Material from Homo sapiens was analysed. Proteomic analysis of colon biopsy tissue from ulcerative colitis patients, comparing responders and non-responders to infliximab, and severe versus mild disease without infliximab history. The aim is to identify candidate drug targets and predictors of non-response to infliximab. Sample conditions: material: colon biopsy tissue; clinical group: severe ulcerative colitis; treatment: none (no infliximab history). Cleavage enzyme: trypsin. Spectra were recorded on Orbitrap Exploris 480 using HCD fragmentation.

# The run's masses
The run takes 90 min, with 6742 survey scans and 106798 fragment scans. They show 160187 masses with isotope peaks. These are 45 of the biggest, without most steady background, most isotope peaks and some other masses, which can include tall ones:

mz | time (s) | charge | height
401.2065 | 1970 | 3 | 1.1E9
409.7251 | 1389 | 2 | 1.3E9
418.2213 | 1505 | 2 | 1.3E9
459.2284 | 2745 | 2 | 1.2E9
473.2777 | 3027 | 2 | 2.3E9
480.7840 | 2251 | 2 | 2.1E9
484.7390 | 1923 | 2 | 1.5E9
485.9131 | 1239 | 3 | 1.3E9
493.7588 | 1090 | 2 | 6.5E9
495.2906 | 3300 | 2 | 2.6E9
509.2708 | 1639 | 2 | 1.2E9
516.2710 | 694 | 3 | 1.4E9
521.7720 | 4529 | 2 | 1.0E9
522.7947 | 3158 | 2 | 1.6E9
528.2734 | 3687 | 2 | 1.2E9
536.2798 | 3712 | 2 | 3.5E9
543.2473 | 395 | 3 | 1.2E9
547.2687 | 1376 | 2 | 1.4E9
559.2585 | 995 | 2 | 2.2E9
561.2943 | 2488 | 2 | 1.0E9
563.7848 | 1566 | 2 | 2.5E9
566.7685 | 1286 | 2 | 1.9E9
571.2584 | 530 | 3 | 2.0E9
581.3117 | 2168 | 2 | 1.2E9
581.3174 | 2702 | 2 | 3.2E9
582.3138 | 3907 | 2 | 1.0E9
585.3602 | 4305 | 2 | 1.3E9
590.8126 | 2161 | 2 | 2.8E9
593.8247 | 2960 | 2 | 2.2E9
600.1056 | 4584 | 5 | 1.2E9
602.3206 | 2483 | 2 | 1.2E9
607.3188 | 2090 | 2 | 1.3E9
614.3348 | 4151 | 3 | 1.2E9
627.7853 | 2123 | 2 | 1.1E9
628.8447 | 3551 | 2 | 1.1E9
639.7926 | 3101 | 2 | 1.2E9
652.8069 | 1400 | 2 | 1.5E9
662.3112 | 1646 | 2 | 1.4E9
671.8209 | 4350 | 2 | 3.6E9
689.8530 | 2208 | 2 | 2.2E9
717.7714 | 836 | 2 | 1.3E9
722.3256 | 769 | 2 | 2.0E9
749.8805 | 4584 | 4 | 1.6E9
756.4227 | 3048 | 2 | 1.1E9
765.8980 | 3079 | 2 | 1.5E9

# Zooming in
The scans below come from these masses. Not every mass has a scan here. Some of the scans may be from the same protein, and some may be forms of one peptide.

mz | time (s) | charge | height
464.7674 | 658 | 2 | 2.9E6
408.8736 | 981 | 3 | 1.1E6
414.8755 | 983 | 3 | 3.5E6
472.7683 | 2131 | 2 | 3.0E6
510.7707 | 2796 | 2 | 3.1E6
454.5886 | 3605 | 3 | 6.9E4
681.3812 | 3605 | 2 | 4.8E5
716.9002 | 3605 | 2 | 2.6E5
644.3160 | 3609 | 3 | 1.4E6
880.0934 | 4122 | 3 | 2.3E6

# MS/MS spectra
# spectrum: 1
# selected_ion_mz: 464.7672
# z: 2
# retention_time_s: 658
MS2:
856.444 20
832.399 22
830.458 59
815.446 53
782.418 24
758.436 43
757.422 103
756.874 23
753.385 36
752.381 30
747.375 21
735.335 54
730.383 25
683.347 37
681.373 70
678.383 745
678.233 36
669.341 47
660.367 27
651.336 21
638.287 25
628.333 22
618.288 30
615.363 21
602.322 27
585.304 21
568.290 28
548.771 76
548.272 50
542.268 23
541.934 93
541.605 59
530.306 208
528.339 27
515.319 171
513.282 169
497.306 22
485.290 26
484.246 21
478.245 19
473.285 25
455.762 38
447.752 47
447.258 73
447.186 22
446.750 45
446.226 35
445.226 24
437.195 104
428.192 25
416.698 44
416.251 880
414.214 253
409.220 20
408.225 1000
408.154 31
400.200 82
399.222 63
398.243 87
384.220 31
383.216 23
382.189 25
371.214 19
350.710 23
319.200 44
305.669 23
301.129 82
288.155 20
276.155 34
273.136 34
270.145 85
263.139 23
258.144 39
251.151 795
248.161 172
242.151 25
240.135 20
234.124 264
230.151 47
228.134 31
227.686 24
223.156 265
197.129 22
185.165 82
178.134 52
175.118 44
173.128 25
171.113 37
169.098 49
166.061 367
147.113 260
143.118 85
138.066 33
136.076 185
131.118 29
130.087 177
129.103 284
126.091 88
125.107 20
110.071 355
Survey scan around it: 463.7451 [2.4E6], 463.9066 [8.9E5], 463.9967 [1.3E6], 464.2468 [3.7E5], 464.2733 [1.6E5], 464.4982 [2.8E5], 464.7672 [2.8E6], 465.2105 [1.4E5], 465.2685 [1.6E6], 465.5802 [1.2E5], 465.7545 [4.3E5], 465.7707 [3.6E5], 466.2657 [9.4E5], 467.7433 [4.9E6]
Rank 1: LHYVPATK
Est. probability: 99%
From: L-amino-acid oxidase (IL4I1, Q96RQ9)
Assigned peaks: [(147.113, "y_1 +K"), (248.161, "y_2 +T"), (319.200, "y_3 +A"), (416.251, "y_4 +P"), (515.319, "y_5 +V"), (678.383, "y_6 +Y"), (815.446, "y_7 +H"), (408.225, "y_7++"), (251.151, "b_2 +LH"), (414.214, "b_3 +Y"), (513.282, "b_4 +V"), (305.669, "b_5++ +P"), (681.373, "b_6 +A"), (782.418, "b_7 +T"), (129.103, "y_1-H2O"), (130.087, "y_1-NH3"), (230.151, "y_2-H2O"), (398.243, "y_4-H2O"), (399.222, "y_4-NH3"), (497.306, "y_5-H2O"), (660.367, "y_6-H2O"), (223.156, "a_2"), (485.290, "a_4"), (455.762, "precursor-H2O++"), (169.098, "int. PA"), (197.129, "int. VP"), (263.139, "int. YV"), (270.145, "int. PAT"), (273.136, "int. HY-CO"), (301.129, "int. HY"), (400.200, "int. HYV"), (110.071, "immonium H"), (136.076, "immonium Y")]

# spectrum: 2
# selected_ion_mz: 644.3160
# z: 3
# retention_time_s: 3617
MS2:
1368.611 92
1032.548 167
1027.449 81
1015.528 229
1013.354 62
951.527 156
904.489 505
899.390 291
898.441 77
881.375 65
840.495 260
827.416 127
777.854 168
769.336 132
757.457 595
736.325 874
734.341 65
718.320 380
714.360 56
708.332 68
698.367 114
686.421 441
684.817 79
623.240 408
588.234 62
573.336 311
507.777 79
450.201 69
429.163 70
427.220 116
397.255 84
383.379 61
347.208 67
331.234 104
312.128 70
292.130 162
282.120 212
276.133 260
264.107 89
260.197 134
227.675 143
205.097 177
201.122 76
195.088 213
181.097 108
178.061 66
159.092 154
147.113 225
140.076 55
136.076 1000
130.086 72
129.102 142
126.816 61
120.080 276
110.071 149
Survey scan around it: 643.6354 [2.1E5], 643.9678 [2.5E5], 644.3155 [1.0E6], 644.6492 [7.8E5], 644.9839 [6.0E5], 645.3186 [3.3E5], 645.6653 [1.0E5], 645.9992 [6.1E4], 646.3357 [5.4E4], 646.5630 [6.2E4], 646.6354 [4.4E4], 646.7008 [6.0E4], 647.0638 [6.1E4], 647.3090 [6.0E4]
Rank 1: GHSPEDIYQM(+15.99)ALNQALK
Est. probability: 99%
From: L-amino-acid oxidase (IL4I1, Q96RQ9)
Assigned peaks: [(147.113, "y_1 +K"), (260.197, "y_2 +L"), (331.234, "y_3 +A"), (573.336, "y_5 +NQ"), (686.421, "y_6 +L"), (757.457, "y_7 +A"), (904.489, "y_8 +M(+15.99)"), (1032.548, "y_9 +Q"), (195.088, "b_2 +GH"), (282.120, "b_3 +S"), (623.240, "b_6 +PED"), (312.128, "b_6++"), (736.325, "b_7 +I"), (899.390, "b_8 +Y"), (450.201, "b_8++"), (1027.449, "b_9 +Q"), (129.102, "y_1-H2O"), (130.086, "y_1-NH3"), (840.495, "y_8-CH4SO"), (1015.528, "y_9-NH3"), (264.107, "b_3-H2O"), (718.320, "b_7-H2O"), (881.375, "b_8-H2O"), (708.332, "a_7"), (292.130, "int. YQ"), (429.163, "int. SPED"), (110.071, "immonium H"), (136.076, "immonium Y")]

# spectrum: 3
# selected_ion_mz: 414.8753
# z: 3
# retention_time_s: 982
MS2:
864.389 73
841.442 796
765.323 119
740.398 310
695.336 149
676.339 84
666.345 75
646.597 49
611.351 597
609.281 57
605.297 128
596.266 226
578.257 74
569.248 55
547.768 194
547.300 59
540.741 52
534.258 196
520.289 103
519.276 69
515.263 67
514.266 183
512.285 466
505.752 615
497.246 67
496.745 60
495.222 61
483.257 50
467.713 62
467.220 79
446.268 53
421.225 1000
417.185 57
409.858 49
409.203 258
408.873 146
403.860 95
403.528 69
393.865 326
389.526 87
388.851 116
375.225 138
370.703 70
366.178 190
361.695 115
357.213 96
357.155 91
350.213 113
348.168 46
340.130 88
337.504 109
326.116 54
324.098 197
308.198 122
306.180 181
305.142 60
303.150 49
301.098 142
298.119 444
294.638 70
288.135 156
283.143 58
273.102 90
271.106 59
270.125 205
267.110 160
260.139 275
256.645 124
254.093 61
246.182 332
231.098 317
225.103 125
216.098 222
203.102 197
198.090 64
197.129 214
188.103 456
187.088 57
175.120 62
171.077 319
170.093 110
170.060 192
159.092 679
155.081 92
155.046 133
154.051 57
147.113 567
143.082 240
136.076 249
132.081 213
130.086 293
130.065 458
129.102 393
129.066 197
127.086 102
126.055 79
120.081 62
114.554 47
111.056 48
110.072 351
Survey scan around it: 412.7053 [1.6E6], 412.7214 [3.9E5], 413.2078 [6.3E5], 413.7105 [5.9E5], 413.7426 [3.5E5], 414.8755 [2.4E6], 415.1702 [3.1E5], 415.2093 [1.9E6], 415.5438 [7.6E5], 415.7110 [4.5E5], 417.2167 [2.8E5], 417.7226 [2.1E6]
Rank 1: NTWTEVHEVK
Est. probability: 99%
From: L-amino-acid oxidase (IL4I1, Q96RQ9)
Assigned peaks: [(147.113, "y_1 +K"), (246.182, "y_2 +V"), (375.225, "y_3 +E"), (512.285, "y_4 +H"), (256.645, "y_4++"), (611.351, "y_5 +V"), (306.180, "y_5++"), (740.398, "y_6 +E"), (370.703, "y_6++"), (841.442, "y_7 +T"), (421.225, "y_7++"), (514.266, "y_8++ +W"), (216.098, "b_2 +NT"), (129.102, "y_1-H2O"), (130.086, "y_1-NH3"), (357.213, "y_3-H2O"), (361.695, "y_6-H2O++"), (505.752, "y_8-NH3++"), (198.090, "b_2-H2O"), (188.103, "a_2"), (408.873, "precursor-H2O+++"), (409.203, "precursor-NH3+++"), (203.102, "int. TE-CO"), (231.098, "int. TE"), (260.139, "int. TW-CO"), (267.110, "int. HE"), (270.125, "int. TW-H2O"), (288.135, "int. TW"), (348.168, "int. EVH-H2O"), (366.178, "int. EVH"), (495.222, "int. EVHE"), (110.072, "immonium H"), (159.092, "immonium W")]

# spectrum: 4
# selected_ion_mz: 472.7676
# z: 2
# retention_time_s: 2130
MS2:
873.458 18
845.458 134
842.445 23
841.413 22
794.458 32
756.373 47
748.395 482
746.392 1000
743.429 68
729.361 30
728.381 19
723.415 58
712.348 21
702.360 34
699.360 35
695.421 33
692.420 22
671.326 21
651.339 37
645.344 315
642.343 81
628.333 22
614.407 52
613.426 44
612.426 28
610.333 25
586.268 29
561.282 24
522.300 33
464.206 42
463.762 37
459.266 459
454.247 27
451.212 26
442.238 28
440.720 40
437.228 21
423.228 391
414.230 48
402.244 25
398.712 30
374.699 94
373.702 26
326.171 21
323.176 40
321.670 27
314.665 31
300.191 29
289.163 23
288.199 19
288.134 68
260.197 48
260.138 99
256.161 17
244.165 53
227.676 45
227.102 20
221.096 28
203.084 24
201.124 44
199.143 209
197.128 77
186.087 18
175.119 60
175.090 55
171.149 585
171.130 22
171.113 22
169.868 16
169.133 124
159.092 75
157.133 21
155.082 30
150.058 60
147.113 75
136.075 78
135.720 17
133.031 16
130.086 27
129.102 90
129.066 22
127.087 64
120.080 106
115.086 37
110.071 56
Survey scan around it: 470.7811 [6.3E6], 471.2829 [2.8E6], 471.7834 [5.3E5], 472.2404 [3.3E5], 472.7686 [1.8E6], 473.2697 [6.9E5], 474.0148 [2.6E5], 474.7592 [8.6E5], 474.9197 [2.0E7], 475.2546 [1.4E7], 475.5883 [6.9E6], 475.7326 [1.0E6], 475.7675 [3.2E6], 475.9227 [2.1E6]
Rank 1: VVTWGLNR
Est. probability: 99%
From: L-amino-acid oxidase (IL4I1, Q96RQ9)
Assigned peaks: [(175.119, "y_1 +R"), (289.163, "y_2 +N"), (402.244, "y_3 +L"), (459.266, "y_4 +G"), (645.344, "y_5 +W"), (323.176, "y_5++"), (746.392, "y_6 +T"), (373.702, "y_6++"), (845.458, "y_7 +V"), (199.143, "b_2 +VV"), (300.191, "b_3 +T"), (442.238, "y_4-NH3"), (314.665, "y_5-NH3++"), (728.381, "y_6-H2O"), (729.361, "y_6-NH3"), (414.230, "y_7-H2O++"), (171.149, "a_2"), (463.762, "precursor-H2O++"), (171.113, "int. GL"), (201.124, "int. VT"), (260.138, "int. TW-CO"), (288.134, "int. TW"), (159.092, "immonium W")]

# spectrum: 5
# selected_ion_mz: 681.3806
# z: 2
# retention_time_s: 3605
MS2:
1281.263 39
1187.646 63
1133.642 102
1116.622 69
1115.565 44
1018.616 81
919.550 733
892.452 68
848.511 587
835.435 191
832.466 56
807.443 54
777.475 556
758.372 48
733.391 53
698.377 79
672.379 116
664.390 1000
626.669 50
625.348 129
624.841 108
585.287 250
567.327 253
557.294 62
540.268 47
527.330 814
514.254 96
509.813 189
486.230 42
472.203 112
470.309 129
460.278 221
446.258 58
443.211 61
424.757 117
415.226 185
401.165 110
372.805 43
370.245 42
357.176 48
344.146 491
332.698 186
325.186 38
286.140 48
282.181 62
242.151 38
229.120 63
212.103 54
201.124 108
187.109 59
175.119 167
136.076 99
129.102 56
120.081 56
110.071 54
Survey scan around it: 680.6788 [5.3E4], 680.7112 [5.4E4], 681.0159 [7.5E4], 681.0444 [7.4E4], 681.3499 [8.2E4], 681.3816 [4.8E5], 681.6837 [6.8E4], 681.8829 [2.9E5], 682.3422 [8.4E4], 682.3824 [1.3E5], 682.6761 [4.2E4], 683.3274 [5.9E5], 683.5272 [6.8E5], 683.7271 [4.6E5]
Rank 1: LDDVAALHGPVVR
Est. probability: 99%
From: L-amino-acid oxidase (IL4I1, Q96RQ9)
Assigned peaks: [(175.119, "y_1 +R"), (470.309, "y_4 +PVV"), (527.330, "y_5 +G"), (664.390, "y_6 +H"), (332.698, "y_6++"), (777.475, "y_7 +L"), (848.511, "y_8 +A"), (424.757, "y_8++"), (919.550, "y_9 +A"), (460.278, "y_9++"), (1018.616, "y_10 +V"), (509.813, "y_10++"), (1133.642, "y_11 +D"), (567.327, "y_11++"), (624.841, "y_12++ +D"), (229.120, "b_2 +LD"), (344.146, "b_3 +D"), (443.211, "b_4 +V"), (514.254, "b_5 +A"), (585.287, "b_6 +A"), (698.377, "b_7 +L"), (835.435, "b_8 +H"), (892.452, "b_9 +G"), (1187.646, "b_12 +PVV"), (1116.622, "y_11-NH3"), (201.124, "a_2"), (557.294, "a_6"), (672.379, "precursor-H2O++"), (242.151, "int. VAA"), (286.140, "int. DVA"), (357.176, "int. DVAA"), (401.165, "int. DDVA"), (110.071, "immonium H"), (625.348, "y_12++ 13C")]

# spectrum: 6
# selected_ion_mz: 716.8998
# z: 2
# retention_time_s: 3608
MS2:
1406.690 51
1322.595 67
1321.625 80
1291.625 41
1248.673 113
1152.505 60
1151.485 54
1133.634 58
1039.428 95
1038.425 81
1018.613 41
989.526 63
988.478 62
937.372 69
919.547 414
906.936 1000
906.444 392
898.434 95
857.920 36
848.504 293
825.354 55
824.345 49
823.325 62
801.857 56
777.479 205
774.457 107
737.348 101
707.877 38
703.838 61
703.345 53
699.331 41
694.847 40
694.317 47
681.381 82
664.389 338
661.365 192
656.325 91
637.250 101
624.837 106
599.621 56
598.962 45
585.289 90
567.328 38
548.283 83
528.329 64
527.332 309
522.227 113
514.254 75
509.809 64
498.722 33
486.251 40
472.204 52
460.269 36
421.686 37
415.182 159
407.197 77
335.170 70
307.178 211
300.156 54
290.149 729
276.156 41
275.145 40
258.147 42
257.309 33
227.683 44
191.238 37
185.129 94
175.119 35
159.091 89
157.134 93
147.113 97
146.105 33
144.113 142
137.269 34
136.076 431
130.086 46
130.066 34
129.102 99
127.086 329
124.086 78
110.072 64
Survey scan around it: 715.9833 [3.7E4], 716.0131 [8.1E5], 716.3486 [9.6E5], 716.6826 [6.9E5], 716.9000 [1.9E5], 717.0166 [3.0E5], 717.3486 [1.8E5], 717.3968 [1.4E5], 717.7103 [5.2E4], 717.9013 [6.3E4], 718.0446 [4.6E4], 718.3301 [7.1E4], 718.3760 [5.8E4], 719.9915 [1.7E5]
Compared with scan 5, this peptide measures about 71.04 Da heavier. The two peak together, so the shorter may have broken off the longer in the ion source. Shared peaks include that scan's y_7, y_8, y_9, y_10, y_10++, y_11, y_11++ and y_12++. Moved by the same mass: scan 5's b_2 to 300.156 (b_3 here), b_3 to 415.182 (b_4 here), b_4 to 514.254 (b_5 here), b_5 to 585.289 (b_6 here), b_6 to 656.325 (b_7 here).
Rank 1: ALDDVAALHGPVVR
Est. probability: 99%
From: L-amino-acid oxidase (IL4I1, Q96RQ9)
Assigned peaks: [(175.119, "y_1 +R"), (527.332, "y_5"), (664.389, "y_6 +H"), (777.479, "y_7 +L"), (848.504, "y_8 +A"), (919.547, "y_9 +A"), (1018.613, "y_10 +V"), (509.809, "y_10++"), (1133.634, "y_11 +D"), (567.328, "y_11++"), (1248.673, "y_12 +D"), (624.837, "y_12++"), (681.381, "y_13++ +L"), (185.129, "b_2 +AL"), (300.156, "b_3 +D"), (415.182, "b_4 +D"), (514.254, "b_5 +V"), (585.289, "b_6 +A"), (656.325, "b_7 +A"), (157.134, "a_2"), (110.072, "immonium H")]

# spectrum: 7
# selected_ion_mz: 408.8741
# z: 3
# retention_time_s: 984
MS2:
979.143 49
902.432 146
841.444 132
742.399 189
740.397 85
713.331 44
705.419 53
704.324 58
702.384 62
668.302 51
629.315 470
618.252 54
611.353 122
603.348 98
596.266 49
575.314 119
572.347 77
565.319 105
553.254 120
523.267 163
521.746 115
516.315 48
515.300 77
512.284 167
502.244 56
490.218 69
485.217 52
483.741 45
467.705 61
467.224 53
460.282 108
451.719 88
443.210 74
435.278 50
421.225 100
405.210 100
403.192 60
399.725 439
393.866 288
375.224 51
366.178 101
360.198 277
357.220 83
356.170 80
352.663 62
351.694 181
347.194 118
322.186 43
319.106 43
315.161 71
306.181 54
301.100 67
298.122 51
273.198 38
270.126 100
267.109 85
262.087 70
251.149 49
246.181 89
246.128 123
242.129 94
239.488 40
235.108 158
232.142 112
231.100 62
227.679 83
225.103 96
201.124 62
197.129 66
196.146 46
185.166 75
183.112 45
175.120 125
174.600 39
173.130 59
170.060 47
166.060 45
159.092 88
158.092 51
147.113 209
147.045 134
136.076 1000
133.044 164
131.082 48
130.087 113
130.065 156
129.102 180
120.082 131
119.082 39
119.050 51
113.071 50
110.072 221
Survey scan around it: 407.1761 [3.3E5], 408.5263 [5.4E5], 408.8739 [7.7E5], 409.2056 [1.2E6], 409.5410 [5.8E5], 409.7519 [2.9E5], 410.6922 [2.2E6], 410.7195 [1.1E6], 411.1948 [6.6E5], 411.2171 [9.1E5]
Relative to scan 3, this peptide measures about 18.00 Da lighter. Shared peaks include scan 3's y_2, y_3, y_4, y_5, y_5++, y_6, y_7 and y_7++.
Rank 1: NT(-18.01)WTEVHEVK
Est. probability: 85%
Lower-ranked matches: none of these (prob. 15%)
From: L-amino-acid oxidase (IL4I1, Q96RQ9)
Assigned peaks: [(147.113, "y_1 +K"), (246.181, "y_2 +V"), (375.224, "y_3 +E"), (512.284, "y_4 +H"), (611.353, "y_5 +V"), (306.181, "y_5++"), (740.397, "y_6 +E"), (841.444, "y_7 +T"), (421.225, "y_7++"), (485.217, "b_4"), (713.331, "b_6 +EV"), (490.218, "b_8++ +HE"), (129.102, "y_1-H2O"), (130.087, "y_1-NH3"), (356.170, "a_3"), (110.072, "immonium H"), (159.092, "immonium W")]

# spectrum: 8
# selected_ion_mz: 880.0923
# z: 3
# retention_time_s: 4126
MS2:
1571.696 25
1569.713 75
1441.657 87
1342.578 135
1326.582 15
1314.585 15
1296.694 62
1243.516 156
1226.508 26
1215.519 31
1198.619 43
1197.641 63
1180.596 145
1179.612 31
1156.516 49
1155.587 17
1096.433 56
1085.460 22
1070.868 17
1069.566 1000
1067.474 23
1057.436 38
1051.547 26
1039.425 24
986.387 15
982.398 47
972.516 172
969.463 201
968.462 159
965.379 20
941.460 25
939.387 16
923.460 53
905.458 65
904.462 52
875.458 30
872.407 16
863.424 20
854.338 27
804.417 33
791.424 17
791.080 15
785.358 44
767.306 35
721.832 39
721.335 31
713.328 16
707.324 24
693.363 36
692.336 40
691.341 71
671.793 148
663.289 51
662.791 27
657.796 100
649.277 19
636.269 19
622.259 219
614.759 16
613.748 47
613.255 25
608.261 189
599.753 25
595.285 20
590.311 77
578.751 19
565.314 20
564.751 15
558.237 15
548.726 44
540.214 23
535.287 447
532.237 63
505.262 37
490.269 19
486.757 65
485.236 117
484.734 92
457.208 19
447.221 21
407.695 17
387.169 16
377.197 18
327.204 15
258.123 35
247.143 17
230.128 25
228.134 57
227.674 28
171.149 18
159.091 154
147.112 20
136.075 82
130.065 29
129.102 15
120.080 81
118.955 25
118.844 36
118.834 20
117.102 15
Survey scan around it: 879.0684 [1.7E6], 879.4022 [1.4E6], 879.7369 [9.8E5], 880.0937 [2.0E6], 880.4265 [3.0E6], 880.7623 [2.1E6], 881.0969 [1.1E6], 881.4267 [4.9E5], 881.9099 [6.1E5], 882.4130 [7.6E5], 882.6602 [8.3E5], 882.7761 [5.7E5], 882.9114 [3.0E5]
Rank 1: WAEDQHSQGGFVVQPPALWQTEK
Est. probability: 99%
From: L-amino-acid oxidase (IL4I1, Q96RQ9)
Assigned peaks: [(147.112, "y_1 +K"), (377.197, "y_3 +TE"), (505.262, "y_4 +Q"), (691.341, "y_5 +W"), (804.417, "y_6 +L"), (875.458, "y_7 +A"), (972.516, "y_8 +P"), (486.757, "y_8++"), (1069.566, "y_9 +P"), (535.287, "y_9++"), (1197.641, "y_10 +Q"), (1296.694, "y_11 +V"), (258.123, "b_2 +WA"), (387.169, "b_3 +E"), (767.306, "b_6 +DQH"), (854.338, "b_7 +S"), (982.398, "b_8 +Q"), (1039.425, "b_9 +G"), (1096.433, "b_10 +G"), (548.726, "b_10++"), (1243.516, "b_11 +F"), (622.259, "b_11++"), (1342.578, "b_12 +V"), (671.793, "b_12++"), (1441.657, "b_13 +V"), (721.335, "b_13++"), (1569.713, "b_14 +Q"), (785.358, "b_14++"), (129.102, "y_1-H2O"), (1051.547, "y_9-H2O"), (1179.612, "y_10-H2O"), (1180.596, "y_10-NH3"), (590.311, "y_10-H2O++"), (791.424, "y_14-H2O++"), (965.379, "b_8-NH3"), (540.214, "b_10-NH3++"), (613.255, "b_11-H2O++"), (613.748, "b_11-NH3++"), (662.791, "b_12-H2O++"), (663.289, "b_12-NH3++"), (230.128, "a_2"), (1215.519, "a_11"), (1314.585, "a_12"), (228.134, "int. VQ"), (247.143, "int. FV"), (327.204, "int. VVQ"), (565.314, "int. PPALW"), (120.080, "immonium F"), (159.091, "immonium W"), (721.832, "b_13++ 13C")]

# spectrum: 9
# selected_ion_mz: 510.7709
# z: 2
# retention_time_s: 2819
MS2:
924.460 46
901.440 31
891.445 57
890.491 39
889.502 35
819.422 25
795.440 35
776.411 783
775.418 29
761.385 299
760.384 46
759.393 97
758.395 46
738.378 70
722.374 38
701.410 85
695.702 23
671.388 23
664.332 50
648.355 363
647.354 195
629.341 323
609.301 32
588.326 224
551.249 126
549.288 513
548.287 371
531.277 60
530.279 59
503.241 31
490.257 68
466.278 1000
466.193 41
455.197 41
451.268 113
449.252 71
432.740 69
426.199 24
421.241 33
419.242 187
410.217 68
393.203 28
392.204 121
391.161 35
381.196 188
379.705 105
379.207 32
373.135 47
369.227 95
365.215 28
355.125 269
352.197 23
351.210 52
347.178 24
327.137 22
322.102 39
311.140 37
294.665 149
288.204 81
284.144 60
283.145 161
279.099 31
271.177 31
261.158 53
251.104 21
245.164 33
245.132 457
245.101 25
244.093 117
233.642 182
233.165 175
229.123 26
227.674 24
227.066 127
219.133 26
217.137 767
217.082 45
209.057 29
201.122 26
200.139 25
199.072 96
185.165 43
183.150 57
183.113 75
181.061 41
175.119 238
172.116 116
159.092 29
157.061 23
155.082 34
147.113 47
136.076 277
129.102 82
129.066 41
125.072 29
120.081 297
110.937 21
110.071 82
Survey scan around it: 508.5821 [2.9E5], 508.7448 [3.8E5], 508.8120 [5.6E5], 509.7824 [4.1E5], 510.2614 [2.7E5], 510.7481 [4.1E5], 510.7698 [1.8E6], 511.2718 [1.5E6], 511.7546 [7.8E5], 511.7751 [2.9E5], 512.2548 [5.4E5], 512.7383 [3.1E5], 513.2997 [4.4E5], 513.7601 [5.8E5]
Rank 1: MIFYPPPR
Est. probability: 99%
From: L-amino-acid oxidase (IL4I1, Q96RQ9)
Assigned peaks: [(175.119, "y_1 +R"), (369.227, "y_3 +PP"), (466.278, "y_4 +P"), (233.642, "y_4++"), (629.341, "y_5 +Y"), (776.411, "y_6 +F"), (889.502, "y_7 +I"), (245.132, "b_2 +MI"), (392.204, "b_3 +F"), (352.197, "y_3-NH3"), (449.252, "y_4-NH3"), (217.137, "a_2"), (233.165, "int. IF-CO"), (261.158, "int. IF"), (283.145, "int. FY-CO"), (311.140, "int. FY"), (120.081, "immonium F"), (136.076, "immonium Y")]

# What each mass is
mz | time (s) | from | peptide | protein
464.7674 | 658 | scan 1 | LHYVPATK | IL4I1
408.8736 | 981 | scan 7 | NT(-18.01)WTEVHEVK | IL4I1
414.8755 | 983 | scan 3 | NTWTEVHEVK | IL4I1
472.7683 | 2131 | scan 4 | VVTWGLNR | IL4I1
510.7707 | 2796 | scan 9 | MIFYPPPR | IL4I1
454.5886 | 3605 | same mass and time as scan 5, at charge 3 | LDDVAALHGPVVR | IL4I1
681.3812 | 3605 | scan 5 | LDDVAALHGPVVR | IL4I1
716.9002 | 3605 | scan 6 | ALDDVAALHGPVVR | IL4I1
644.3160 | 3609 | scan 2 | GHSPEDIYQM(+15.99)ALNQALK | IL4I1
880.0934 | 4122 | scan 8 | WAEDQHSQGGFVVQPPALWQTEK | IL4I1

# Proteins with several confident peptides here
- Scans 1, 2, 3, 4, 5, 6, 7, 8 and 9: 8 peptides of L-amino-acid oxidase (IL4I1, Q96RQ9). These scans cover residues 48-55, 144-153, 176-192, 347-354, 382-389, 419-432 and 444-466 of its 567 residues.